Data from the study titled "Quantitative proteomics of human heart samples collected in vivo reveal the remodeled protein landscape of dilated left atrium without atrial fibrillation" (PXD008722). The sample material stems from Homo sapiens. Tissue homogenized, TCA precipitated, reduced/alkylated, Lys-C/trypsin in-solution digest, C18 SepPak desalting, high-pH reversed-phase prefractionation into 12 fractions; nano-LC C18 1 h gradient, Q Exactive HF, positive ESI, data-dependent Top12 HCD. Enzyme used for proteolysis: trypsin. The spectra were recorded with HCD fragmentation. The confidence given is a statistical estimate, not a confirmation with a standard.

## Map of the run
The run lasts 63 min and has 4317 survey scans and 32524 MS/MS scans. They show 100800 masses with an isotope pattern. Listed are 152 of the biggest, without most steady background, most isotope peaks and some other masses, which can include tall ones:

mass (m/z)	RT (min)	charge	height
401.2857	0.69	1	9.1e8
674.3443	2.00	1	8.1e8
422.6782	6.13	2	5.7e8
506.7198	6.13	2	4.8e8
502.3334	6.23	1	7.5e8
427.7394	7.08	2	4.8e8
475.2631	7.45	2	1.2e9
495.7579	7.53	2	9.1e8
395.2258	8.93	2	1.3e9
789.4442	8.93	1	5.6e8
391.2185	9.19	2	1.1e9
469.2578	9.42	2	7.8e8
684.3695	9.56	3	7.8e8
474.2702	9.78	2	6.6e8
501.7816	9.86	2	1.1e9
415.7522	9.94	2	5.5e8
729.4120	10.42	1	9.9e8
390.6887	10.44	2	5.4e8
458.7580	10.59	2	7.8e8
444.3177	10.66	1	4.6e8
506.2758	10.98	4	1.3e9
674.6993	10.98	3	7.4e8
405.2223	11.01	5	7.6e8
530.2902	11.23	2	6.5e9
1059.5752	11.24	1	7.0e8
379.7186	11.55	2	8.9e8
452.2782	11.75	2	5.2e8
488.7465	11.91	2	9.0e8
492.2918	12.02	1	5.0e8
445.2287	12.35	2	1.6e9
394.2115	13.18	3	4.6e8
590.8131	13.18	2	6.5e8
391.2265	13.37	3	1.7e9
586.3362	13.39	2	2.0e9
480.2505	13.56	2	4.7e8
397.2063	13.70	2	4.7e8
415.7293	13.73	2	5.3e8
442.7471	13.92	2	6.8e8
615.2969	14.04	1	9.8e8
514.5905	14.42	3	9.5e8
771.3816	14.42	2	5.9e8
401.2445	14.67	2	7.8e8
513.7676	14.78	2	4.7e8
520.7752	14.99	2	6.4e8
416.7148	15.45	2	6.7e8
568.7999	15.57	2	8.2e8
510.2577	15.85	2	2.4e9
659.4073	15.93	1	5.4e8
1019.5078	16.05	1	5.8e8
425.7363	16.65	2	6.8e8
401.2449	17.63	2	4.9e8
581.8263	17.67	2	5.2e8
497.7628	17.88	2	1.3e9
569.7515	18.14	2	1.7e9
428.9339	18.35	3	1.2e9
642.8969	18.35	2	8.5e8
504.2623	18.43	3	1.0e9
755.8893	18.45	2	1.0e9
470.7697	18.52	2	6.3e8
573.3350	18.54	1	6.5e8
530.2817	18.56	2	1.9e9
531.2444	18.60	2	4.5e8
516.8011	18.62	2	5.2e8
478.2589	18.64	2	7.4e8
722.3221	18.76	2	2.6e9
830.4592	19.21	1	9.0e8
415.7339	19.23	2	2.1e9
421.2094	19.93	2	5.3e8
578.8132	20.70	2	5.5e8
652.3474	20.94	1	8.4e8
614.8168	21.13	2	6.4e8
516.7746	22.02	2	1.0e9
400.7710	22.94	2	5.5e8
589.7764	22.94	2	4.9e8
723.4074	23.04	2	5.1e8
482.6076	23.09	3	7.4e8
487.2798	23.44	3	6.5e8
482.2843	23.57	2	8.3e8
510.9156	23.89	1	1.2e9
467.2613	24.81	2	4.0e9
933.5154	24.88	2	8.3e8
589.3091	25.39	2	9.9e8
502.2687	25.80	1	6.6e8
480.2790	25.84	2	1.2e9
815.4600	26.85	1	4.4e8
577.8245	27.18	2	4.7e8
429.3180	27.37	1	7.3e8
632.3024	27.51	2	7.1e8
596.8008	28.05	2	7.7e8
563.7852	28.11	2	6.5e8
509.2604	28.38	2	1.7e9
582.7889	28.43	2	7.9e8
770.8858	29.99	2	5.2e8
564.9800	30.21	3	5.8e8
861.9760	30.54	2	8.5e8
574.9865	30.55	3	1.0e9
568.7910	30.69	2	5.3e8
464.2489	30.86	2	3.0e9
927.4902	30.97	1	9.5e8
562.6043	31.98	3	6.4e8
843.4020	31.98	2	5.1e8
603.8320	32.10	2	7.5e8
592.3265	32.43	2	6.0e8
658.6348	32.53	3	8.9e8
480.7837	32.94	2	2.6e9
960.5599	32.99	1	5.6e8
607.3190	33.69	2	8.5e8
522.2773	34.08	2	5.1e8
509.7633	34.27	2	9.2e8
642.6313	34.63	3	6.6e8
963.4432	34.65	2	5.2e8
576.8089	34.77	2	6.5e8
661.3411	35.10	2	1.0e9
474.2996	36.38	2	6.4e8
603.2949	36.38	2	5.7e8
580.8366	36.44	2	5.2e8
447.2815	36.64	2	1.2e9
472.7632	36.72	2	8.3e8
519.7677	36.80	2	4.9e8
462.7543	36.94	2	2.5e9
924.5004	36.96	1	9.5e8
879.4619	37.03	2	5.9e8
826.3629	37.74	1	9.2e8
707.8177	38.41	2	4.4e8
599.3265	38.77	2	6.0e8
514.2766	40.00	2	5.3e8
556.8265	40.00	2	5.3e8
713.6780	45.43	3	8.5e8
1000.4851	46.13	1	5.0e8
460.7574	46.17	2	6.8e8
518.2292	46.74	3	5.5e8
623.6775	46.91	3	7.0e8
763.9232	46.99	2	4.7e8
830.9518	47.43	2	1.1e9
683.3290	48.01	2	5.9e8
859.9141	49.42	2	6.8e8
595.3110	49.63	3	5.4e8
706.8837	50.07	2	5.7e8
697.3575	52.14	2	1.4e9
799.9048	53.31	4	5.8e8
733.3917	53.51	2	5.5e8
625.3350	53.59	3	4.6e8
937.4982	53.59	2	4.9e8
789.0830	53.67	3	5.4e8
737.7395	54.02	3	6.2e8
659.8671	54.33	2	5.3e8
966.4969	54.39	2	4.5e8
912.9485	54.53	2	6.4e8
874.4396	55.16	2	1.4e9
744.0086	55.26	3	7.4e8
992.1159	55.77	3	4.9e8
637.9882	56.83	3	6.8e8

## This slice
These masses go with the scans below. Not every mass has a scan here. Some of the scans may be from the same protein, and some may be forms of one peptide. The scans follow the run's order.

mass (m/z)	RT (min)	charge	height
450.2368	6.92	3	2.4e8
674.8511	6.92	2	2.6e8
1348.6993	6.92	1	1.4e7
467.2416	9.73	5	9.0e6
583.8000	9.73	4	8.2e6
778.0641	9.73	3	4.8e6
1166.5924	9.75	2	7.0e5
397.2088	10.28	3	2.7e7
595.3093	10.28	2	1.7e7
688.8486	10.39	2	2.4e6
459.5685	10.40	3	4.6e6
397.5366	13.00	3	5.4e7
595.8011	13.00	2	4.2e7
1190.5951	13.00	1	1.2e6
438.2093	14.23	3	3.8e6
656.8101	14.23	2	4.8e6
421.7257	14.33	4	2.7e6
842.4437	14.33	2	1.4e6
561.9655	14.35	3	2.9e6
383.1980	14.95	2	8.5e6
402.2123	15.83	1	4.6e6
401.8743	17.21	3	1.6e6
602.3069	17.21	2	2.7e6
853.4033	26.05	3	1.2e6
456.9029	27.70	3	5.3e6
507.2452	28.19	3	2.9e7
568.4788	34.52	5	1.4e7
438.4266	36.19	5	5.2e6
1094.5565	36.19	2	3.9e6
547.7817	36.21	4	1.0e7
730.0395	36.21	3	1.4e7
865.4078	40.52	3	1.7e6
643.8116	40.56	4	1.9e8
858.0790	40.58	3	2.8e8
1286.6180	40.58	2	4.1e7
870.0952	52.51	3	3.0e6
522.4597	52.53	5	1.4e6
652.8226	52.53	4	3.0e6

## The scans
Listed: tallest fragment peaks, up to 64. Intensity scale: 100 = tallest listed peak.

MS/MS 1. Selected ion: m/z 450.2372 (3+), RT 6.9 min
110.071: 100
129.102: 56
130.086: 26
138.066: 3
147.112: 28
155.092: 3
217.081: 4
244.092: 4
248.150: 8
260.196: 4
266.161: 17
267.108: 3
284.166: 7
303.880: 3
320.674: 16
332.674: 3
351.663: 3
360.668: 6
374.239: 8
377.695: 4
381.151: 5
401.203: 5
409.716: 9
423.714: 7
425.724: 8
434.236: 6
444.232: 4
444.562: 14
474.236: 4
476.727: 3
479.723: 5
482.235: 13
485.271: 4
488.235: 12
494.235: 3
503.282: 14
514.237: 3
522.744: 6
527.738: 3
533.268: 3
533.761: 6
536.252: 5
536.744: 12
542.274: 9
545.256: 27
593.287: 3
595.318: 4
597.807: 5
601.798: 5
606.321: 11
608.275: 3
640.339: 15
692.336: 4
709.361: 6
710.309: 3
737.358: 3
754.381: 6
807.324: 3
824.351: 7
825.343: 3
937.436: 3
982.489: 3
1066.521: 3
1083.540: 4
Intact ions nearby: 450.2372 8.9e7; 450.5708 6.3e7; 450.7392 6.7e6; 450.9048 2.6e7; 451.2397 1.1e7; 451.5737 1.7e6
Labelled peaks: {"147.112": "y1 +K", "260.196": "y2 +L", "374.239": "y3 +N", "503.282": "y4 +E", "640.339": "y5 +H", "320.674": "y5^2", "754.381": "y6 +N", "377.695": "y6^2", "434.236": "y7^2 +L", "982.489": "y8 +D", "1083.540": "y9 +T", "542.274": "y9^2", "606.321": "y10^2 +K", "266.161": "b2 +HK", "482.235": "b4 +TD", "595.318": "b5 +L", "709.361": "b6 +N", "423.714": "b7^2 +H", "488.235": "b8^2 +E", "545.256": "b9^2 +N", "601.798": "b10^2 +L", "129.102": "y1-H2O", "130.086": "y1-NH3", "485.271": "y4-H2O", "737.358": "y6-NH3", "425.724": "y7-NH3^2", "1066.521": "y9-NH3", "533.268": "y9-H2O^2", "533.761": "y9-NH3^2", "597.807": "y10-NH3^2", "248.150": "b2-H2O", "692.336": "b6-NH3", "479.723": "b8-NH3^2", "536.252": "b9-H2O^2", "536.744": "b9-NH3^2", "593.287": "b10-NH3^2", "444.232": "precursor-H2O^3", "444.562": "precursor-NH3^3", "217.081": "internal-TD", "244.092": "internal-EN", "267.108": "internal-HE", "381.151": "internal-NHE", "494.235": "internal-LNHE", "110.071": "Imm-H"}
Ranking: {"HKTDLNHENLK": "99%"}

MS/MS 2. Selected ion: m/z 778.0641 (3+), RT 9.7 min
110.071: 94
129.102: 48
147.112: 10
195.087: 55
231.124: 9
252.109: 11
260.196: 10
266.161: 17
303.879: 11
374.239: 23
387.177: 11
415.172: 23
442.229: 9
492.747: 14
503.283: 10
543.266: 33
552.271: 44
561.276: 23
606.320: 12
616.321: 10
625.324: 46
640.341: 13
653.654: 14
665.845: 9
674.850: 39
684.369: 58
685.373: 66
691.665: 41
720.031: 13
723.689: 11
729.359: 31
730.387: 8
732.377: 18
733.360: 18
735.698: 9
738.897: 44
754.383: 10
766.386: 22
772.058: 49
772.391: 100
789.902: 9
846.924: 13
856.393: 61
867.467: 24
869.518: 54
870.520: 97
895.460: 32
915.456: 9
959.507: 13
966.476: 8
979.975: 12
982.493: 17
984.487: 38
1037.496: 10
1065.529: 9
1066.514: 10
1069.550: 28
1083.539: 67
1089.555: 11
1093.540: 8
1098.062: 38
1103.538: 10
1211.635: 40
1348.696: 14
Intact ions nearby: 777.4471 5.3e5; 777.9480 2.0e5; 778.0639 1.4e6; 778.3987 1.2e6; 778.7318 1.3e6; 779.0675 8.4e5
Against scan 1, this peptide measures about 983.48 Da heavier. Shared peaks include that scan's y2, y3, y4, y5, y6, y8, y9 and y10^2. Shifted by that mass, divided by the ion's charge: that scan's b7^2 to 915.456 (b16^2 here), b8^2 to 979.975 (b17^2 here), b10^2 to 1093.540 (b19^2 here).
Labelled peaks: {"147.112": "y1 +K", "260.196": "y2 +L", "374.239": "y3 +N", "503.283": "y4 +E", "640.341": "y5 +H", "754.383": "y6 +N", "867.467": "y7 +L", "982.493": "y8 +D", "1083.539": "y9 +T", "1211.635": "y10 +K", "606.320": "y10^2", "1348.696": "y11 +H", "674.850": "y11^2", "738.897": "y12^2 +K", "895.460": "y15^2 +PTD", "959.507": "y16^2 +K", "1069.550": "y18^2 +GY", "1098.062": "y19^2 +G", "732.377": "y19^3", "195.087": "b2 +HG", "252.109": "b3 +G", "415.172": "b4 +Y", "543.266": "b5 +K", "856.393": "b8 +PTD", "984.487": "b9 +K", "492.747": "b9^2", "561.276": "b10^2 +H", "625.324": "b11^2 +K", "733.360": "b13^2 +TD", "789.902": "b14^2 +L", "846.924": "b15^2 +N", "915.456": "b16^2 +H", "979.975": "b17^2 +E", "1093.540": "b19^2 +NL", "129.102": "y1-H2O", "1065.529": "y9-H2O", "1066.514": "y9-NH3", "665.845": "y11-H2O^2", "730.387": "y12-NH3^2", "1089.555": "y19-NH3^2", "966.476": "b9-H2O", "1103.538": "b10-H2O", "552.271": "b10-H2O^2", "616.321": "b11-H2O^2", "387.177": "a4", "772.058": "precursor-H2O^3", "772.391": "precursor-NH3^3", "266.161": "internal-KH", "442.229": "internal-KPTD", "110.071": "Imm-H"}
Ranking: {"HGGYKPTDKHKTDLNHENLK": "99%"}

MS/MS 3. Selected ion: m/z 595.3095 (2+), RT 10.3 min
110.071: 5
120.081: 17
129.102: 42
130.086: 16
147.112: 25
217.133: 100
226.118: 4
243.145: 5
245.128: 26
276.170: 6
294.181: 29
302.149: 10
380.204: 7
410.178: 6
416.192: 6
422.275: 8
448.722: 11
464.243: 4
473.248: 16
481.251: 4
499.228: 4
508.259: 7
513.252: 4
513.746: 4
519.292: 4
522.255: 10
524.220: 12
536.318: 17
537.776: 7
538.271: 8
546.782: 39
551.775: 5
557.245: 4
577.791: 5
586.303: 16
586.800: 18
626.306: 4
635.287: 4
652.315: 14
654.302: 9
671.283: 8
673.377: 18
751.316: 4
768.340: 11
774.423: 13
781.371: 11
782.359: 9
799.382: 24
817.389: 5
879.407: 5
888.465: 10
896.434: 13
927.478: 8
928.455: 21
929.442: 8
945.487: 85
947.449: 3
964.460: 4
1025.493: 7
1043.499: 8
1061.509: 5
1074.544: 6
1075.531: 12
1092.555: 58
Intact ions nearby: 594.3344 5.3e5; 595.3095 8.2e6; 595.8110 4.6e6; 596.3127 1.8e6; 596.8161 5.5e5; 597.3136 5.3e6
Labelled peaks: {"147.112": "y1 +K", "294.181": "y2 +F", "422.275": "y3 +K", "536.318": "y4 +N", "673.377": "y5 +H", "774.423": "y6 +T", "888.465": "y7 +N", "945.487": "y8 +G", "473.248": "y8^2", "1092.555": "y9 +F", "546.782": "y9^2", "245.128": "b2 +PF", "302.149": "b3 +G", "416.192": "b4 +N", "654.302": "b6 +TH", "768.340": "b7 +N", "896.434": "b8 +K", "448.722": "b8^2", "1043.499": "b9 +F", "522.255": "b9^2", "129.102": "y1-H2O", "130.086": "y1-NH3", "276.170": "y2-H2O", "519.292": "y4-NH3", "927.478": "y8-H2O", "928.455": "y8-NH3", "464.243": "y8-H2O^2", "1074.544": "y9-H2O", "1075.531": "y9-NH3", "537.776": "y9-H2O^2", "538.271": "y9-NH3^2", "499.228": "b5-H2O", "751.316": "b7-NH3", "879.407": "b8-NH3", "1025.493": "b9-H2O", "513.252": "b9-H2O^2", "513.746": "b9-NH3^2", "217.133": "a2", "626.306": "a6", "586.303": "precursor-H2O^2", "586.800": "precursor-NH3^2", "243.145": "internal-NK", "380.204": "internal-HNK", "410.178": "internal-GNTH", "481.251": "internal-THNK", "110.071": "Imm-H", "120.081": "Imm-F"}
Ranking: {"PFGNTHNKFK": "99%"}

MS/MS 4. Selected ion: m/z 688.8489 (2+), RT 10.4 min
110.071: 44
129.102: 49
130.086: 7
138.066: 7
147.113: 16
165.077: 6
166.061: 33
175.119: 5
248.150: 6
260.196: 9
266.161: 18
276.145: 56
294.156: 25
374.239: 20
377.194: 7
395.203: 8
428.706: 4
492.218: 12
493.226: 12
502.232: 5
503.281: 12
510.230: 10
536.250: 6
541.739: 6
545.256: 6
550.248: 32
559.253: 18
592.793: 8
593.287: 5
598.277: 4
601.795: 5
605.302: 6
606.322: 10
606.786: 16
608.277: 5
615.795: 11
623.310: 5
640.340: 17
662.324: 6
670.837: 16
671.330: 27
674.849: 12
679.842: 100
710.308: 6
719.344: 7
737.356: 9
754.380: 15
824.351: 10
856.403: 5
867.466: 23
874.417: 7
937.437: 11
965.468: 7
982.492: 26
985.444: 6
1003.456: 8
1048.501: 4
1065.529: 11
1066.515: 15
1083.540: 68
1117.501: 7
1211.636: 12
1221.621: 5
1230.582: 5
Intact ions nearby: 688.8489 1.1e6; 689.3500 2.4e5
Against scan 1, this peptide measures about 27.99 Da heavier. Shared peaks include scan 1's y2, y3, y4, y5, y6, y8, y9 and y10^2. Shifted by that mass, divided by the ion's charge: that scan's b2 to 294.156, b4 to 510.230, b5 to 623.310, b6 to 737.356, b8^2 to 502.232.
Labelled peaks: {"147.113": "y1 +K", "260.196": "y2 +L", "374.239": "y3 +N", "503.281": "y4 +E", "640.340": "y5 +H", "754.380": "y6 +N", "867.466": "y7 +L", "982.492": "y8 +D", "1083.540": "y9 +T", "1211.636": "y10 +K", "606.322": "y10^2", "166.061": "b1 +[+27.9949]-H", "294.156": "b2 +K", "395.203": "b3 +T", "510.230": "b4 +D", "623.310": "b5 +L", "737.356": "b6 +N", "874.417": "b7 +H", "1003.456": "b8 +E", "502.232": "b8^2", "1117.501": "b9 +N", "559.253": "b9^2", "1230.582": "b10 +L", "615.795": "b10^2", "129.102": "y1-H2O", "130.086": "y1-NH3", "965.468": "y8-NH3", "1065.529": "y9-H2O", "1066.515": "y9-NH3", "276.145": "b2-H2O", "377.194": "b3-H2O", "492.218": "b4-H2O", "605.302": "b5-H2O", "719.344": "b6-H2O", "856.403": "b7-H2O", "428.706": "b7-H2O^2", "985.444": "b8-H2O", "493.226": "b8-H2O^2", "550.248": "b9-H2O^2", "606.786": "b10-H2O^2", "138.066": "a1", "266.161": "a2", "679.842": "precursor-H2O^2", "110.071": "Imm-H"}
Ranking: {"[+27.9949]-HKTDLNHENLK": "90%"}

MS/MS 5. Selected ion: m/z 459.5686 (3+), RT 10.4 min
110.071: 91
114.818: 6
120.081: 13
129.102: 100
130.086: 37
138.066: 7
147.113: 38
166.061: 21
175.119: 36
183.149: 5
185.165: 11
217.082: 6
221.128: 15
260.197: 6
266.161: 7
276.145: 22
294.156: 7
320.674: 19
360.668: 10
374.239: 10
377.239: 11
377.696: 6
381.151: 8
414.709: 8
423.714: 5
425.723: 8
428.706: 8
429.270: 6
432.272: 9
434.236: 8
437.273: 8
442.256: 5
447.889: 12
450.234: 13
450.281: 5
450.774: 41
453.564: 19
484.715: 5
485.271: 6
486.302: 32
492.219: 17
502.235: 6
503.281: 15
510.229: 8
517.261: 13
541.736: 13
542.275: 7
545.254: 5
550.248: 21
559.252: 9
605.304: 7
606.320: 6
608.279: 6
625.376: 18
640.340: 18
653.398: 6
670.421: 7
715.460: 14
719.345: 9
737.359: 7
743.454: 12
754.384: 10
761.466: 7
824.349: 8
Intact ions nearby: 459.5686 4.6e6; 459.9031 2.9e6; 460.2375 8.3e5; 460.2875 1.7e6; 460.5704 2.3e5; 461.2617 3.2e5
The same neutral mass as scan 4, in a different charge state and at about the same time. Shared peaks include scan 4's b9^2, y1, y2, y3, y4, y5, y6 and y10^2.
Labelled peaks: {"147.113": "y1 +K", "260.197": "y2 +L", "374.239": "y3 +N", "503.281": "y4 +E", "640.340": "y5 +H", "320.674": "y5^2", "754.384": "y6 +N", "377.696": "y6^2", "434.236": "y7^2 +L", "542.275": "y9^2 +TD", "606.320": "y10^2 +K", "166.061": "b1 +[+27.9949]-H", "294.156": "b2 +K", "510.229": "b4 +TD", "737.359": "b6 +LN", "502.235": "b8^2 +HE", "559.252": "b9^2 +N", "129.102": "y1-H2O", "130.086": "y1-NH3", "485.271": "y4-H2O", "425.723": "y7-NH3^2", "276.145": "b2-H2O", "492.219": "b4-H2O", "605.304": "b5-H2O", "719.345": "b6-H2O", "360.668": "b6-NH3^2", "428.706": "b7-H2O^2", "550.248": "b9-H2O^2", "138.066": "a1", "266.161": "a2", "453.564": "precursor-H2O^3", "217.082": "internal-TD", "381.151": "internal-NHE", "110.071": "Imm-H"}
Ranking: {"[+27.9949]-HKTDLNHENLK": "85%"}

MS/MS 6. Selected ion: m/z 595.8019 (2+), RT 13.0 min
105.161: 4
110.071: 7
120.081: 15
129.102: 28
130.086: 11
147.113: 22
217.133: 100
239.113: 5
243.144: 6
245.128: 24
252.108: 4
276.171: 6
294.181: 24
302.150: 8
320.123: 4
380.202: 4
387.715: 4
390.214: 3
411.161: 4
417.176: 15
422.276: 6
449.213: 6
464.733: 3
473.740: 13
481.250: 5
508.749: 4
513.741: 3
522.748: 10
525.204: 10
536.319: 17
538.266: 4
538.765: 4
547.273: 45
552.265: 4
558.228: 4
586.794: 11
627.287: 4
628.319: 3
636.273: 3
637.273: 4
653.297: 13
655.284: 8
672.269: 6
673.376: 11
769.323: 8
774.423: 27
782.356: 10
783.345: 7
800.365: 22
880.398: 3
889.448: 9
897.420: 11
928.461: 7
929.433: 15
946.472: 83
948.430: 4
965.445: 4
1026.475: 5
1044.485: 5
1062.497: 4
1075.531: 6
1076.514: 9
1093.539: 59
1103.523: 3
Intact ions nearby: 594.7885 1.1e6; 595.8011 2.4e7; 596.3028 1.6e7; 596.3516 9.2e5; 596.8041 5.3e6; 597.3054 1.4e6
Against scan 3, the neutral mass is about 0.98 Da heavier. The peaks in common include scan 3's b2, b3, y1, y2, y3, y4, y5 and y6. Moved by the same mass, divided by the ion's charge: that scan's b4 to 417.176, b6 to 655.284, b7 to 769.323, b8 to 897.420, b8^2 to 449.213.
Labelled peaks: {"147.113": "y1 +K", "294.181": "y2 +F", "422.276": "y3 +K", "536.319": "y4 +N", "673.376": "y5 +H", "774.423": "y6 +T", "387.715": "y6^2", "889.448": "y7 +N[+0.9840]", "946.472": "y8 +G", "473.740": "y8^2", "1093.539": "y9 +F", "547.273": "y9^2", "245.128": "b2 +PF", "302.150": "b3 +G", "417.176": "b4 +N[+0.9840]", "655.284": "b6 +TH", "769.323": "b7 +N", "897.420": "b8 +K", "449.213": "b8^2", "1044.485": "b9 +F", "522.748": "b9^2", "129.102": "y1-H2O", "130.086": "y1-NH3", "276.171": "y2-H2O", "928.461": "y8-H2O", "464.733": "y8-H2O^2", "1075.531": "y9-H2O", "1076.514": "y9-NH3", "538.266": "y9-H2O^2", "538.765": "y9-NH3^2", "637.273": "b6-H2O", "880.398": "b8-NH3", "1026.475": "b9-H2O", "513.741": "b9-H2O^2", "217.133": "a2", "627.287": "a6", "586.794": "precursor-H2O^2", "239.113": "internal-TH", "243.144": "internal-NK", "252.108": "internal-HN", "320.123": "internal-FGN[+0.9840]", "380.202": "internal-HNK", "390.214": "internal-NKF", "411.161": "internal-GN[+0.9840]TH", "481.250": "internal-THNK", "110.071": "Imm-H", "120.081": "Imm-F"}
Ranking: {"PFGN[+0.9840]THNKFK": "99%"}

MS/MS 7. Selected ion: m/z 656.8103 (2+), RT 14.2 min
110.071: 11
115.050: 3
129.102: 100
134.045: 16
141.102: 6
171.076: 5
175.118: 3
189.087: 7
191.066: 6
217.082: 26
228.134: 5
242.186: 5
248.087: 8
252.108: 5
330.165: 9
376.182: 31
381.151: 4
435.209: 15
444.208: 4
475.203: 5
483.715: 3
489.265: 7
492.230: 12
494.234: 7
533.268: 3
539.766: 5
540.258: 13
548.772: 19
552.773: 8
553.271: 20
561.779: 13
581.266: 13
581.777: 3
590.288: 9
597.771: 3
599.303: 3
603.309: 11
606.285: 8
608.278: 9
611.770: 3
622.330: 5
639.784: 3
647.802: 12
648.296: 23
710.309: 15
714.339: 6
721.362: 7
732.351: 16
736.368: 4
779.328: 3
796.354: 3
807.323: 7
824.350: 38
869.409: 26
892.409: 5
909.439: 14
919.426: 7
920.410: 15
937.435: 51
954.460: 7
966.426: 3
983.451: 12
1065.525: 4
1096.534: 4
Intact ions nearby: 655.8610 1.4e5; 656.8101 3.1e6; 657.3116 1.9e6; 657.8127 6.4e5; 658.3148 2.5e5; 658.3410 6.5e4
Labelled peaks: {"134.045": "y1 +D", "191.066": "y2 +G", "248.087": "y3 +G", "376.182": "y4 +K", "489.265": "y5 +L", "603.309": "y6 +N", "732.351": "y7 +E", "869.409": "y8 +H", "435.209": "y8^2", "983.451": "y9 +N", "492.230": "y9^2", "1096.534": "y10 +L", "548.772": "y10^2", "606.285": "y11^2 +D", "217.082": "b2 +TD", "330.165": "b3 +L", "444.208": "b4 +N", "581.266": "b5 +H", "710.309": "b6 +E", "824.350": "b7 +N", "937.435": "b8 +L", "1065.525": "b9 +K", "533.268": "b9^2", "561.779": "b10^2 +G", "590.288": "b11^2 +G", "714.339": "y7-H2O", "966.426": "y9-NH3", "483.715": "y9-NH3^2", "539.766": "y10-H2O^2", "540.258": "y10-NH3^2", "597.771": "y11-NH3^2", "807.323": "b7-NH3", "919.426": "b8-H2O", "920.410": "b8-NH3", "552.773": "b10-H2O^2", "553.271": "b10-NH3^2", "581.777": "b11-NH3^2", "189.087": "a2", "796.354": "a7", "909.439": "a8", "647.802": "precursor-H2O^2", "648.296": "precursor-NH3^2", "115.050": "internal-GG", "228.134": "internal-LN", "242.186": "internal-LK", "252.108": "internal-NH", "381.151": "internal-NHE", "494.234": "internal-LNHE", "110.071": "Imm-H"}
Ranking: {"TDLNHENLKGGD": "99%"}

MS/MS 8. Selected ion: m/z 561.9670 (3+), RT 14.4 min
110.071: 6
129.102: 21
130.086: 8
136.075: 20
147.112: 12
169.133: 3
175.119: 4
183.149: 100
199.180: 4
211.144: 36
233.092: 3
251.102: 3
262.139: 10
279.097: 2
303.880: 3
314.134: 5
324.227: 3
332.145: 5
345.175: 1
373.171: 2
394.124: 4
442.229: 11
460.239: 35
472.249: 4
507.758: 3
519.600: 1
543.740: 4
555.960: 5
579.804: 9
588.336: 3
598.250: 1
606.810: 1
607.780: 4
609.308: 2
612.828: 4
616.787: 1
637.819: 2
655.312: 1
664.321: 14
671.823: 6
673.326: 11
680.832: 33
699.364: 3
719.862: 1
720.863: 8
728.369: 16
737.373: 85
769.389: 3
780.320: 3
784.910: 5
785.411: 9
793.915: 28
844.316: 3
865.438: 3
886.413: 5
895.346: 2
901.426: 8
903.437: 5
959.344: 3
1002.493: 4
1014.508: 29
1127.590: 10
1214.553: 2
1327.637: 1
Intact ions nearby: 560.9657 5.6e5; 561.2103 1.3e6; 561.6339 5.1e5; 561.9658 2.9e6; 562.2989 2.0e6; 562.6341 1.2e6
Labelled peaks: {"147.112": "y1 +K", "262.139": "y2 +D", "460.239": "y4 +PT", "588.336": "y5 +K", "865.438": "y8 +GGY", "1002.493": "y9 +H", "579.804": "y10^2 +R", "680.832": "y12^2 +SD", "737.373": "y13^2 +I", "793.915": "y14^2 +I", "211.144": "b2 +PI", "324.227": "b3 +I", "612.828": "b11^2", "769.389": "b14^2 +PTD", "129.102": "y1-H2O", "130.086": "y1-NH3", "345.175": "y3-H2O", "442.229": "y4-H2O", "671.823": "y12-H2O^2", "728.369": "y13-H2O^2", "784.910": "y14-H2O^2", "183.149": "a2", "555.960": "precursor-H2O^3", "314.134": "internal-PTD", "472.249": "internal-ISDR", "110.071": "Imm-H", "136.075": "Imm-Y", "785.411": "y14-H2O^2 M+1"}
Ranking: {"PIISDRHGGYKPTDK": "99%"}

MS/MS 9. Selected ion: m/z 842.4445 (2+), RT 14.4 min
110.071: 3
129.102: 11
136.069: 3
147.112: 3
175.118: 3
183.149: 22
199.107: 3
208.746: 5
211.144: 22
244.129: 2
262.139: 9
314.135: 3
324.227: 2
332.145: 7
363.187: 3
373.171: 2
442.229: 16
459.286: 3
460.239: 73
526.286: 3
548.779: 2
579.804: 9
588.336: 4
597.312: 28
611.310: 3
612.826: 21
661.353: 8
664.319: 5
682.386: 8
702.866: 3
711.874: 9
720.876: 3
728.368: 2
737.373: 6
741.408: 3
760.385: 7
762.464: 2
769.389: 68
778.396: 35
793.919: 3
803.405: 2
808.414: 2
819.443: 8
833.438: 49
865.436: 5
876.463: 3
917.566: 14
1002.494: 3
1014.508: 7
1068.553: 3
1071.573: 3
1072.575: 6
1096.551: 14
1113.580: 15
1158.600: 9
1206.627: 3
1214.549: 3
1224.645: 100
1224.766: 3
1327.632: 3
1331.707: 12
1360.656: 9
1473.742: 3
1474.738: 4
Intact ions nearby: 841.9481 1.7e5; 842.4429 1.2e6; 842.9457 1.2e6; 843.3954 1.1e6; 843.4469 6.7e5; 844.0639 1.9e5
Same neutral mass as scan 8, in a different charge state and at about the same time. Recurring here: that scan's y2, y4, y5, y8, y9, y10^2, y13^2 and y14^2.
Labelled peaks: {"147.112": "y1 +K", "262.139": "y2 +D", "363.187": "y3 +T", "460.239": "y4 +P", "588.336": "y5 +K", "808.414": "y7 +GY", "865.436": "y8 +G", "1002.494": "y9 +H", "1158.600": "y10 +R", "579.804": "y10^2", "1360.656": "y12 +SD", "1473.742": "y13 +I", "737.373": "y13^2", "793.919": "y14^2 +I", "211.144": "b2 +PI", "324.227": "b3 +I", "526.286": "b5 +SD", "682.386": "b6 +R", "819.443": "b7 +H", "876.463": "b8 +G", "1096.551": "b10 +GY", "548.779": "b10^2", "1224.645": "b11 +K", "612.826": "b11^2", "661.353": "b12^2 +P", "711.874": "b13^2 +T", "769.389": "b14^2 +D", "129.102": "y1-H2O", "244.129": "y2-H2O", "442.229": "y4-H2O", "728.368": "y13-H2O^2", "1206.627": "b11-H2O", "702.866": "b13-H2O^2", "760.385": "b14-H2O^2", "183.149": "a2", "1068.553": "a10", "833.438": "precursor-H2O^2", "199.107": "internal-PT", "314.135": "internal-PTD", "110.071": "Imm-H", "1474.738": "y13 M+1"}
Ranking: {"PIISDRHGGYKPTDK": "99%"}

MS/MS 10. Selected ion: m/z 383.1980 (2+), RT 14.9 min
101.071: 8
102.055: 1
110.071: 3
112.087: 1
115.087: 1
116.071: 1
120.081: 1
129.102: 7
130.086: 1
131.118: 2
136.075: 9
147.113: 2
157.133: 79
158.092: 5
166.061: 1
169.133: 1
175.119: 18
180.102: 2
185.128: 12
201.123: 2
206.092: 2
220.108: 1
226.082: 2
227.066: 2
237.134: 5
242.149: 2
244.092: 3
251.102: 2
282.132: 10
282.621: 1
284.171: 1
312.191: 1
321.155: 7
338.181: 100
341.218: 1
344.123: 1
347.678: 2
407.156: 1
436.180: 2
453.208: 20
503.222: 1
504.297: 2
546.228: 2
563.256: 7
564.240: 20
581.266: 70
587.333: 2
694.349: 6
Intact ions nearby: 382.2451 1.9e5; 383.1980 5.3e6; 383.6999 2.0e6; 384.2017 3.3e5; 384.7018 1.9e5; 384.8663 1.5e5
Labelled peaks: {"175.119": "y1 +R", "581.266": "y5", "694.349": "y6 +L", "347.678": "y6^2", "185.128": "b2 +AL", "242.149": "b3 +G", "158.092": "y1-NH3", "563.256": "y5-H2O", "564.240": "y5-NH3", "282.132": "y5-H2O^2", "282.621": "y5-NH3^2", "157.133": "a2", "407.156": "internal-GDYA", "112.087": "Imm-R-NH3", "136.075": "Imm-Y"}
Ranking: {"ALGDYAR": "80%", "ALGDAYR": "5%"}

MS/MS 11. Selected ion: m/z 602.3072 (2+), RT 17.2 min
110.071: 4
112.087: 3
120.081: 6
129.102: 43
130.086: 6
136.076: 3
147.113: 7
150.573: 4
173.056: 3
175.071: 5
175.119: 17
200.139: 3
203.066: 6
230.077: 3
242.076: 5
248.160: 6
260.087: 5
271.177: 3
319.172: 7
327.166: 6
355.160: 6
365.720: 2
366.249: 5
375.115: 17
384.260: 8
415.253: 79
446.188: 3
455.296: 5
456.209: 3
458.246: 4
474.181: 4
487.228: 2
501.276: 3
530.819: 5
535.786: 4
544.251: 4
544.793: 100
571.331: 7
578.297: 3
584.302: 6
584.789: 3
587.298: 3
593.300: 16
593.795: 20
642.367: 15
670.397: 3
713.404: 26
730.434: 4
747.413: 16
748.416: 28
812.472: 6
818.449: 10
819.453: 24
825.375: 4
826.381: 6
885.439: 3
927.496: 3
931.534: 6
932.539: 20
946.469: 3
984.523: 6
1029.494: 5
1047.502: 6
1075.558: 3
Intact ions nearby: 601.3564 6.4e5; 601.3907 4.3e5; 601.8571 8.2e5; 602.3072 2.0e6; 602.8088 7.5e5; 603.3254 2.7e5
Labelled peaks: {"175.119": "y1 +R", "319.172": "y3 +GS", "730.434": "y7", "365.720": "y7^2", "415.253": "y8^2 +V", "501.276": "y10^2 +GD", "544.793": "y11^2 +S", "203.066": "b2 +DS", "260.087": "b3 +G", "375.115": "b4 +D", "474.181": "b5 +V", "885.439": "b9", "1029.494": "b11 +GS", "458.246": "y4-NH3", "571.331": "y5-NH3", "642.367": "y6-NH3", "713.404": "y7-NH3", "812.472": "y8-NH3", "927.496": "y9-NH3", "984.523": "y10-NH3", "535.786": "y11-H2O^2", "242.076": "b3-H2O", "175.071": "a2", "446.188": "a5", "593.300": "precursor-H2O^2", "593.795": "precursor-NH3^2", "173.056": "internal-GD", "112.087": "Imm-R-NH3"}
Ranking: {"DSGDVAALRGSR": "99%"}

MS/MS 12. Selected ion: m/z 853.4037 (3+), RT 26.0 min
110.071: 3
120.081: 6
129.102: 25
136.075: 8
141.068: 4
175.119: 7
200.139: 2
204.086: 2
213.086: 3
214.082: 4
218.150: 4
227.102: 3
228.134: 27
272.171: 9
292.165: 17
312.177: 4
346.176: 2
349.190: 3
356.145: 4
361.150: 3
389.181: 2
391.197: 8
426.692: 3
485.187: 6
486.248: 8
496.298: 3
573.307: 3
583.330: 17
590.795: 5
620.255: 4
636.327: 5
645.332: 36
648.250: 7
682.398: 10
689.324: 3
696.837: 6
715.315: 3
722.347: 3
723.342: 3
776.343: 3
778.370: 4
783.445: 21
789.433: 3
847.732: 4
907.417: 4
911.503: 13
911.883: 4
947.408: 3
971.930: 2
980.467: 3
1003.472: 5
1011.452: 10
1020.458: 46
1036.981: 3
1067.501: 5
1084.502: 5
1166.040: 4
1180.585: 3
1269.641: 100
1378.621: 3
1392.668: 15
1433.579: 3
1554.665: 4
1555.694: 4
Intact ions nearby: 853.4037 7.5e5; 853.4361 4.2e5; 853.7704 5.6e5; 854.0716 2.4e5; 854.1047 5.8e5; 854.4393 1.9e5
Labelled peaks: {"218.150": "y2 +AK", "349.190": "y3 +M", "486.248": "y4 +H", "715.315": "y6 +NN[+0.9840]", "426.692": "y7^2 +H", "980.467": "y8 +K", "1067.501": "y9 +S", "1180.585": "y10 +L", "590.795": "y10^2", "1392.668": "y12 +PD", "696.837": "y12^2", "778.370": "y13^2 +Y", "907.417": "y15^2 +EE", "971.930": "y16^2 +E", "1020.458": "y17^2 +P", "1084.502": "y18^2 +K", "723.342": "y18^3", "1166.040": "y19^2 +Y", "228.134": "b2 +LN", "391.197": "b3 +Y", "1003.472": "b8", "1378.621": "b11 +YPD", "1036.981": "b17^2", "129.102": "y1-H2O", "1011.452": "y17-H2O^2", "200.139": "a2", "847.732": "precursor-NH3^3", "356.145": "internal-PEE", "485.187": "internal-PEEE", "648.250": "internal-PEEEY", "110.071": "Imm-H", "136.075": "Imm-Y"}
Ranking: {"LNYKPEEEYPDLSKHNN[+0.9840]HMAK": "65%", "LNYKPEEEYPDLSKHN[+0.9840]NHMAK": "30%"}

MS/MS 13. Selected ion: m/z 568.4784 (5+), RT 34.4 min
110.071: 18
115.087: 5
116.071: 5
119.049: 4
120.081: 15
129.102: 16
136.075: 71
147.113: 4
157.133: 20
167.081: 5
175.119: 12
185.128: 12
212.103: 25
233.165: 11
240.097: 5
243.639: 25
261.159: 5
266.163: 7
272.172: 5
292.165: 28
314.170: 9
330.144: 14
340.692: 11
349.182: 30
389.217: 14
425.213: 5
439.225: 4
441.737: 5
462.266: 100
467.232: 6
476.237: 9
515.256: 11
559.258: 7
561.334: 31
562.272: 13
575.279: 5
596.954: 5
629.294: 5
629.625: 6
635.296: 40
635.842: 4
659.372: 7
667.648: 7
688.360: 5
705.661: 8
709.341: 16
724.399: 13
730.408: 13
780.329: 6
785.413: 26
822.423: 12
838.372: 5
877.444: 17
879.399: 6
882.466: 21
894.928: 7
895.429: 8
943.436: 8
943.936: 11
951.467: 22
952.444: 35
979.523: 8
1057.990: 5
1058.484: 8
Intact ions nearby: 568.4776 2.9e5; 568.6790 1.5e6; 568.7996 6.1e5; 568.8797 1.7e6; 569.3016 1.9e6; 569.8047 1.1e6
Labelled peaks: {"175.119": "y1 +R", "349.182": "y3 +SS", "462.266": "y4 +L", "561.334": "y5 +V", "724.399": "y6 +Y", "266.163": "b2 +HK", "559.258": "b15^3", "894.928": "b16^2 +L", "596.954": "b16^3", "952.444": "b17^2 +D", "635.296": "b17^3", "667.648": "b18^3 +P", "1057.990": "b19^2 +N", "705.661": "b19^3", "943.436": "b17-H2O^2", "943.936": "b17-NH3^2", "212.103": "internal-PN", "110.071": "Imm-H", "136.075": "Imm-Y", "895.429": "b16^2 M+1", "1058.484": "b19^2 M+1"}
Ranking: {"HKTDLN[+0.9840]HENLKGGDDLDPNYVLSSR": "40%", "HKTDLNHEN[+0.9840]LKGGDDLDPNYVLSSR": "40%"}

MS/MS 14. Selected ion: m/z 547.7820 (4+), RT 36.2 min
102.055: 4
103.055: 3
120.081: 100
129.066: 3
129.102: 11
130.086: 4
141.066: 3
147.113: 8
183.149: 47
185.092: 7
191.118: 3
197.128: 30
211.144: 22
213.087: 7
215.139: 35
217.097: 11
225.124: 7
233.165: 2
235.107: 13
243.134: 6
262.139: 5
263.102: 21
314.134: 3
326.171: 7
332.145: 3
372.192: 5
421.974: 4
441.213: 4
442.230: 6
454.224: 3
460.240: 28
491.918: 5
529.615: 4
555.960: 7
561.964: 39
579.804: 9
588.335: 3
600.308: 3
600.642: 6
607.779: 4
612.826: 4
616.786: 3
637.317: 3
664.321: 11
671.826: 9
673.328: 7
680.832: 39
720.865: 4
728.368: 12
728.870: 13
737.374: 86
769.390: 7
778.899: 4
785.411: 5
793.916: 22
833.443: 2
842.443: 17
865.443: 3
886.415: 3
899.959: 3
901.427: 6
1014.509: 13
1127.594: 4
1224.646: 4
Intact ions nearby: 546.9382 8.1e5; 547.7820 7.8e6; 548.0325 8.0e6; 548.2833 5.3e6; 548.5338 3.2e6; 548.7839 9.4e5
Compared with scan 8, this peptide measures about 504.22 Da heavier. The peaks in common include scan 8's y2, y4, y5, y8, y10^2, y12^2, y13^2 and y14^2.
Labelled peaks: {"147.113": "y1 +K", "262.139": "y2 +D", "460.240": "y4 +PT", "588.335": "y5 +K", "865.443": "y8 +GGY", "579.804": "y10^2 +RH", "637.317": "y11^2 +D", "680.832": "y12^2 +S", "454.224": "y12^3", "737.374": "y13^2 +I", "491.918": "y13^3", "793.916": "y14^2 +I", "529.615": "y14^3", "842.443": "y15^2 +P", "561.964": "y15^3", "899.959": "y16^2 +D", "600.308": "y16^3", "243.134": "b2 +EL", "129.102": "y1-H2O", "130.086": "y1-NH3", "442.230": "y4-H2O", "671.826": "y12-H2O^2", "728.368": "y13-H2O^2", "785.411": "y14-NH3^2", "833.443": "y15-H2O^2", "225.124": "b2-H2O", "372.192": "b3-H2O", "102.055": "a1", "215.139": "a2", "183.149": "internal-PI-CO", "185.092": "internal-DP-CO", "211.144": "internal-PI", "213.087": "internal-DP", "235.107": "internal-FD-CO", "263.102": "internal-FD", "314.134": "internal-PTD", "326.171": "internal-DPI", "120.081": "Imm-F", "600.642": "y16^3 M+1", "728.870": "y13-H2O^2 M+1"}
Ranking: {"ELFDPIISDRHGGYKPTDK": "99%"}

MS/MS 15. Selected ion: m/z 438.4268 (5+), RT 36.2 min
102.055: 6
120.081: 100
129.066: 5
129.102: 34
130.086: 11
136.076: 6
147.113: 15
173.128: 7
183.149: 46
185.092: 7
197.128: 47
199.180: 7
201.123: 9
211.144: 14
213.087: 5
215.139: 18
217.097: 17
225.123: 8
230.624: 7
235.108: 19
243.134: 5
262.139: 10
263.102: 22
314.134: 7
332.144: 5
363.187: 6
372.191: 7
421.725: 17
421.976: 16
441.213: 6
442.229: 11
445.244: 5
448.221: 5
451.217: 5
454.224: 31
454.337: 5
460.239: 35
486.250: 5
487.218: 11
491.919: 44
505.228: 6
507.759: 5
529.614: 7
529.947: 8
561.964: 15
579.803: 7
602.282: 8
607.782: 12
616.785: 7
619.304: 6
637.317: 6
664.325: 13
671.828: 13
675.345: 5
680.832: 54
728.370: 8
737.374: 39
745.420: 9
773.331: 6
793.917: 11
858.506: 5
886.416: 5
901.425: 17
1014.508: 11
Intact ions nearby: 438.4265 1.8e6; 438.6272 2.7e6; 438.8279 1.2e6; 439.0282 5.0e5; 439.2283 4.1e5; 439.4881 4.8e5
The same neutral mass as scan 14, at another charge and at about the same time. Shared peaks include that scan's y11^2, y12^2, y12^3, y13^2, y13^3, y14^2, y14^3 and y15^3.
Labelled peaks: {"147.113": "y1 +K", "262.139": "y2 +D", "363.187": "y3 +T", "460.239": "y4 +P", "230.624": "y4^2", "579.803": "y10^2", "637.317": "y11^2 +D", "680.832": "y12^2 +S", "454.224": "y12^3", "737.374": "y13^2 +I", "491.919": "y13^3", "793.917": "y14^2 +I", "529.614": "y14^3", "561.964": "y15^3 +P", "243.134": "b2 +EL", "505.228": "b4 +FD", "602.282": "b5 +P", "129.102": "y1-H2O", "130.086": "y1-NH3", "442.229": "y4-H2O", "671.828": "y12-H2O^2", "728.370": "y13-H2O^2", "225.123": "b2-H2O", "372.191": "b3-H2O", "487.218": "b4-H2O", "102.055": "a1", "215.139": "a2", "173.128": "internal-IS-CO", "183.149": "internal-PI-CO", "185.092": "internal-DP-CO", "201.123": "internal-IS", "211.144": "internal-PI", "213.087": "internal-DP", "235.108": "internal-FD-CO", "263.102": "internal-FD", "314.134": "internal-PTD", "120.081": "Imm-F", "136.076": "Imm-Y", "529.947": "y14^3 M+1"}
Ranking: {"ELFDPIISDRHGGYKPTDK": "99%"}

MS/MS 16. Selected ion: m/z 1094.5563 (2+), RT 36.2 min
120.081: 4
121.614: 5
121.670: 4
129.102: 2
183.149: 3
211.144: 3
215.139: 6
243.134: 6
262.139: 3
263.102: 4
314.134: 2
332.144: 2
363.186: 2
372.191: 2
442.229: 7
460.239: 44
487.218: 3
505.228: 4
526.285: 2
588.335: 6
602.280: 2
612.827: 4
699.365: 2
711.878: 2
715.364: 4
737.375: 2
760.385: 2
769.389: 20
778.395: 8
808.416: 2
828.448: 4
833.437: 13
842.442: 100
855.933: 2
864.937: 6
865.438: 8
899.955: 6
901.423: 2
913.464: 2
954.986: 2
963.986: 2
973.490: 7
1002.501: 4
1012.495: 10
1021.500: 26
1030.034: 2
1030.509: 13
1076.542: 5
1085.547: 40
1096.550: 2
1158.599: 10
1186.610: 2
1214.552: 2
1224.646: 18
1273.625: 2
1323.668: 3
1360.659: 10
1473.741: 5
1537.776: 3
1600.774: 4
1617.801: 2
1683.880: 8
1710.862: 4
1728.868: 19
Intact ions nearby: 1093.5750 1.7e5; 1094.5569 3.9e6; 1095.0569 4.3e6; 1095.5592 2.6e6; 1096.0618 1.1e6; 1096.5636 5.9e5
Same neutral mass as scan 15, in a different charge state and at about the same time. The peaks in common include that scan's b2, b4, b5, y2, y3, y4 and y13^2.
Labelled peaks: {"262.139": "y2 +DK", "363.186": "y3 +T", "460.239": "y4 +P", "588.335": "y5 +K", "808.416": "y7 +GY", "865.438": "y8 +G", "1002.501": "y9 +H", "1158.599": "y10 +R", "1273.625": "y11 +D", "1360.659": "y12 +S", "1473.741": "y13 +I", "737.375": "y13^2", "1683.880": "y15 +PI", "842.442": "y15^2", "899.955": "y16^2 +D", "973.490": "y17^2 +F", "1030.034": "y18^2 +L", "243.134": "b2 +EL", "505.228": "b4 +FD", "602.280": "b5 +P", "715.364": "b6 +I", "828.448": "b7 +I", "1030.509": "b9 +SD", "1186.610": "b10 +R", "1323.668": "b11 +H", "1600.774": "b14 +GGY", "1728.868": "b15 +K", "864.937": "b15^2", "913.464": "b16^2 +P", "963.986": "b17^2 +T", "1021.500": "b18^2 +D", "129.102": "y1-H2O", "442.229": "y4-H2O", "833.437": "y15-H2O^2", "372.191": "b3-H2O", "487.218": "b4-H2O", "1012.495": "b9-H2O", "1710.862": "b15-H2O", "855.933": "b15-H2O^2", "954.986": "b17-H2O^2", "215.139": "a2", "1085.547": "precursor-H2O^2", "183.149": "internal-PI-CO", "211.144": "internal-PI", "263.102": "internal-FD", "314.134": "internal-PTD", "526.285": "internal-PIISD", "120.081": "Imm-F"}
Ranking: {"ELFDPIISDRHGGYKPTDK": "99%"}

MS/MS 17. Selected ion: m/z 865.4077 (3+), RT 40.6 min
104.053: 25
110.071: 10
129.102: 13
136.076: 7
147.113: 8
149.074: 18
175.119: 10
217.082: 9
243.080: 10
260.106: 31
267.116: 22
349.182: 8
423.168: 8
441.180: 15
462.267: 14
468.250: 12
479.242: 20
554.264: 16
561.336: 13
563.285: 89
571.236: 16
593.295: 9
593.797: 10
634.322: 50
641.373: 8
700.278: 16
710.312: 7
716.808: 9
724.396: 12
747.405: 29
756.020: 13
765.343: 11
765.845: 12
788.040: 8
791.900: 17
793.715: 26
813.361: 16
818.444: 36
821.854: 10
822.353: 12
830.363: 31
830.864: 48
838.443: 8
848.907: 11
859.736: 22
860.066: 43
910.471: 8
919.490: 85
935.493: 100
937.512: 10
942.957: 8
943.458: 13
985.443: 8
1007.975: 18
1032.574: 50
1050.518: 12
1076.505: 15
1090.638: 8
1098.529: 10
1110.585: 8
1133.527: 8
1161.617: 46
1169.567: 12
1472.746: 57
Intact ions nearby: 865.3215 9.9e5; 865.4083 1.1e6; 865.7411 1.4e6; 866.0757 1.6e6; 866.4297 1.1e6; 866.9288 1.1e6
Labelled peaks: {"175.119": "y1 +R", "349.182": "y3 +SS", "462.267": "y4 +L", "561.336": "y5 +V", "724.396": "y6 +Y", "838.443": "y7 +N", "935.493": "y8 +P", "468.250": "y8^2", "1050.518": "y9 +D", "765.343": "y14^2", "942.957": "y17^2 +NLK", "217.082": "b2 +TD", "710.312": "b6", "830.363": "b15^2", "821.854": "b15-NH3^2", "859.736": "precursor-NH3^3", "110.071": "Imm-H", "136.076": "Imm-Y", "765.845": "y14^2 M+1", "822.353": "b15-NH3^2 M+1", "830.864": "b15^2 M+1", "860.066": "precursor-NH3^3 M+1", "943.458": "y17^2 M+1"}
Ranking: {"TDLNHENLKGGDDLDPNYVLSSR with a sodium ion in place of a proton (+21.982 Da); the site is not settled": "90%"}

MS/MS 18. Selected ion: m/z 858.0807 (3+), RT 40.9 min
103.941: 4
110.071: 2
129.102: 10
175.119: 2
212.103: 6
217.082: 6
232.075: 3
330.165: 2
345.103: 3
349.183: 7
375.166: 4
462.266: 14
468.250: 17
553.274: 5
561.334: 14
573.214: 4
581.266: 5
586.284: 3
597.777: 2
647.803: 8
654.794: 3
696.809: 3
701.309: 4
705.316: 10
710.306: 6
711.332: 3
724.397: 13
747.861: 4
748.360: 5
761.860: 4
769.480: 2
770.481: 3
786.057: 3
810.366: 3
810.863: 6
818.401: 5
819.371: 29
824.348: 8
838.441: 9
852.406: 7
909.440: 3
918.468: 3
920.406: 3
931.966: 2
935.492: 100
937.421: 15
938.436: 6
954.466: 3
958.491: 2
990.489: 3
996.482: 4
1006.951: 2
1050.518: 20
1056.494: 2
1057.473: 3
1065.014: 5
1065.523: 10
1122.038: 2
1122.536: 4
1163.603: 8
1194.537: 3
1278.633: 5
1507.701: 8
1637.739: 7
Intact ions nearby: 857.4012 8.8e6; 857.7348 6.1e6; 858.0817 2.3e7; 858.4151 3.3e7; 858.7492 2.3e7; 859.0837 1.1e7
Compared with scan 17, this peptide measures about 21.98 Da lighter. Shared peaks include that scan's y3, y4, y5, y6, y7, y8, y8^2 and y9. Shifted by that mass, divided by the ion's charge: that scan's b15^2 to 819.371, y17^2 to 931.966.
Labelled peaks: {"175.119": "y1 +R", "349.183": "y3 +SS", "462.266": "y4 +L", "561.334": "y5 +V", "724.397": "y6 +Y", "838.441": "y7 +N", "935.492": "y8 +P", "468.250": "y8^2", "1050.518": "y9 +D", "1163.603": "y10 +L", "1278.633": "y11 +D", "1507.701": "y14 +GGD", "818.401": "y15^2 +K", "931.966": "y17^2 +NL", "996.482": "y18^2 +E", "1065.014": "y19^2 +H", "1122.038": "y20^2 +N", "748.360": "y20^3", "786.057": "y21^3 +L", "217.082": "b2 +TD", "330.165": "b3 +L", "581.266": "b5 +NH", "710.306": "b6 +E", "824.348": "b7 +N", "1065.523": "b9 +LK", "647.803": "b12^2 +GGD", "705.316": "b13^2 +D", "761.860": "b14^2 +L", "1637.739": "b15 +D", "819.371": "b15^2", "918.468": "y8-NH3", "1056.494": "y19-NH3^2", "920.406": "b8-NH3", "696.809": "b13-NH3^2", "810.366": "b15-H2O^2", "810.863": "b15-NH3^2", "553.274": "a5", "852.406": "precursor-NH3^3", "212.103": "internal-PN", "345.103": "internal-GGDD", "375.166": "internal-PNY", "110.071": "Imm-H", "1122.536": "y20^2 M+1"}
Ranking: {"TDLNHENLKGGDDLDPNYVLSSR": "99%"}

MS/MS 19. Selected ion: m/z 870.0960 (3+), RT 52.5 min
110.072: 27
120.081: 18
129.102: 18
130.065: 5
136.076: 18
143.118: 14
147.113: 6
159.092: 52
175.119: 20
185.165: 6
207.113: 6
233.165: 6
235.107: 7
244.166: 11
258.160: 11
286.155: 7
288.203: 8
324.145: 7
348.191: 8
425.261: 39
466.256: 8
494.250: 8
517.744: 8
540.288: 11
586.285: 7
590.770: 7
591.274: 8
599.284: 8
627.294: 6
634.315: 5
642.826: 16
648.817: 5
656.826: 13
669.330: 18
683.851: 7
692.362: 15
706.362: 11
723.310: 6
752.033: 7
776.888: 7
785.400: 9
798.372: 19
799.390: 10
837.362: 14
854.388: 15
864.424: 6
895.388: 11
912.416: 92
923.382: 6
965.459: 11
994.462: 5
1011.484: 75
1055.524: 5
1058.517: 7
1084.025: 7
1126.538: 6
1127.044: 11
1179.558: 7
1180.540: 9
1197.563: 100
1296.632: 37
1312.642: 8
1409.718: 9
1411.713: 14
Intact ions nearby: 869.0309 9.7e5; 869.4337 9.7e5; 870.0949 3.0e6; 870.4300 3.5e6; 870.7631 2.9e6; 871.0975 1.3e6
Labelled peaks: {"175.119": "y1 +R", "288.203": "y2 +L", "425.261": "y3 +H", "540.288": "y4 +D", "669.330": "y5 +E", "798.372": "y6 +E", "912.416": "y7 +N", "1011.484": "y8 +V", "1197.563": "y9 +W", "599.284": "y9^2", "1296.632": "y10 +V", "648.817": "y10^2", "1409.718": "y11 +L", "1126.538": "y18^2", "494.250": "b4", "837.362": "b7 +NDN", "965.459": "b8 +K", "1312.642": "b11 +SFL", "656.826": "b11^2", "1411.713": "b12 +V", "706.362": "b12^2", "799.390": "b13^2 +W", "895.388": "y7-NH3", "994.462": "y8-NH3", "1179.558": "y9-H2O", "1180.540": "y9-NH3", "590.770": "y9-NH3^2", "517.744": "b9-H2O^2", "143.118": "a2", "466.256": "a4", "864.424": "precursor-NH3^3", "207.113": "internal-SF-CO", "235.107": "internal-SF", "258.160": "internal-VW-CO", "286.155": "internal-VW", "324.145": "internal-WH", "348.191": "internal-SFL", "110.072": "Imm-H", "120.081": "Imm-F", "159.092": "Imm-W", "591.274": "y9-NH3^2 M+1", "1127.044": "y18^2 M+1"}
Ranking: {"GIWHNDNKSFLVWVNEEDHLR": "99%"}

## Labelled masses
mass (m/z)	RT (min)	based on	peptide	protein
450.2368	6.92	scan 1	HKTDLNHENLK	CKM
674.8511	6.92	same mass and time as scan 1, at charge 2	HKTDLNHENLK	CKM
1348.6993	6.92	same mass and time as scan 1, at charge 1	HKTDLNHENLK	CKM
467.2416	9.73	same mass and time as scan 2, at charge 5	HGGYKPTDKHKTDLNHENLK	CKM
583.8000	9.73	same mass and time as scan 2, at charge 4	HGGYKPTDKHKTDLNHENLK	CKM
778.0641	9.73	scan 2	HGGYKPTDKHKTDLNHENLK	CKM
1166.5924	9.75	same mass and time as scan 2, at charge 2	HGGYKPTDKHKTDLNHENLK	CKM
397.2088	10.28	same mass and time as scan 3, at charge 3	PFGNTHNKFK	CKM
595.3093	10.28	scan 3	PFGNTHNKFK	CKM
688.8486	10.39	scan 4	[+27.9949]-HKTDLNHENLK	CKM
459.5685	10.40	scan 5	[+27.9949]-HKTDLNHENLK	CKM
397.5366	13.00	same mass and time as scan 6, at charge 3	PFGN[+0.9840]THNKFK	CKM
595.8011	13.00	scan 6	PFGN[+0.9840]THNKFK	CKM
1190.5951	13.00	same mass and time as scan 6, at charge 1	PFGN[+0.9840]THNKFK	CKM
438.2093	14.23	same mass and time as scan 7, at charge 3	TDLNHENLKGGD	CKM
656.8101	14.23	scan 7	TDLNHENLKGGD	CKM
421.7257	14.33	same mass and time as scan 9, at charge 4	PIISDRHGGYKPTDK	CKM
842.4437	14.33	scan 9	PIISDRHGGYKPTDK	CKM
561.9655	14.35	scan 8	PIISDRHGGYKPTDK	CKM
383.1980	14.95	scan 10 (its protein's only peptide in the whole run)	ALGDYAR (uncertain)	PRR35, if the peptide is right (rests on one peptide)
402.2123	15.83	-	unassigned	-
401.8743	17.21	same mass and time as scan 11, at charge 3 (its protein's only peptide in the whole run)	DSGDVAALRGSR	STAT3 (rests on one peptide)
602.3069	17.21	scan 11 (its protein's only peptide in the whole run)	DSGDVAALRGSR	STAT3 (rests on one peptide)
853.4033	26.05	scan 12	LNYKPEEEYPDLSKHNN[+0.9840]HMAK (site uncertain)	CKM
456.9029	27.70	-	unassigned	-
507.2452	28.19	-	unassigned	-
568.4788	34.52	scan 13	HKTDLN[+0.9840]HENLKGGDDLDPNYVLSSR (only a guess)	CKM, if the peptide is right
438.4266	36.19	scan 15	ELFDPIISDRHGGYKPTDK	CKM
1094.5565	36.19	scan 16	ELFDPIISDRHGGYKPTDK	CKM
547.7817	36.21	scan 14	ELFDPIISDRHGGYKPTDK	CKM
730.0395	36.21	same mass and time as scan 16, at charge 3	ELFDPIISDRHGGYKPTDK	CKM
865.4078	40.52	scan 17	TDLNHENLKGGDDLDPNYVLSSR and a sodium ion in place of a proton (+21.982 Da), position not fixed by the fragments	CKM
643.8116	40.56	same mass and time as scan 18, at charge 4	TDLNHENLKGGDDLDPNYVLSSR	CKM
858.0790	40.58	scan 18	TDLNHENLKGGDDLDPNYVLSSR	CKM
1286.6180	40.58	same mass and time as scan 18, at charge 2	TDLNHENLKGGDDLDPNYVLSSR	CKM
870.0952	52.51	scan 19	GIWHNDNKSFLVWVNEEDHLR	CKM
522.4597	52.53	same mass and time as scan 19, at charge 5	GIWHNDNKSFLVWVNEEDHLR	CKM
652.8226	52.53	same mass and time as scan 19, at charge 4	GIWHNDNKSFLVWVNEEDHLR	CKM

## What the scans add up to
- Scans 1, 2, 3, 4, 5, 6, 7, 8, 9, 12, 14, 15, 16, 17, 18 and 19: 9 peptides of Creatine kinase M-type (CKM, P06732). These scans cover residues 2-32, 87-130 and 216-236 of its 381 residues. Scan 13 may belong here too.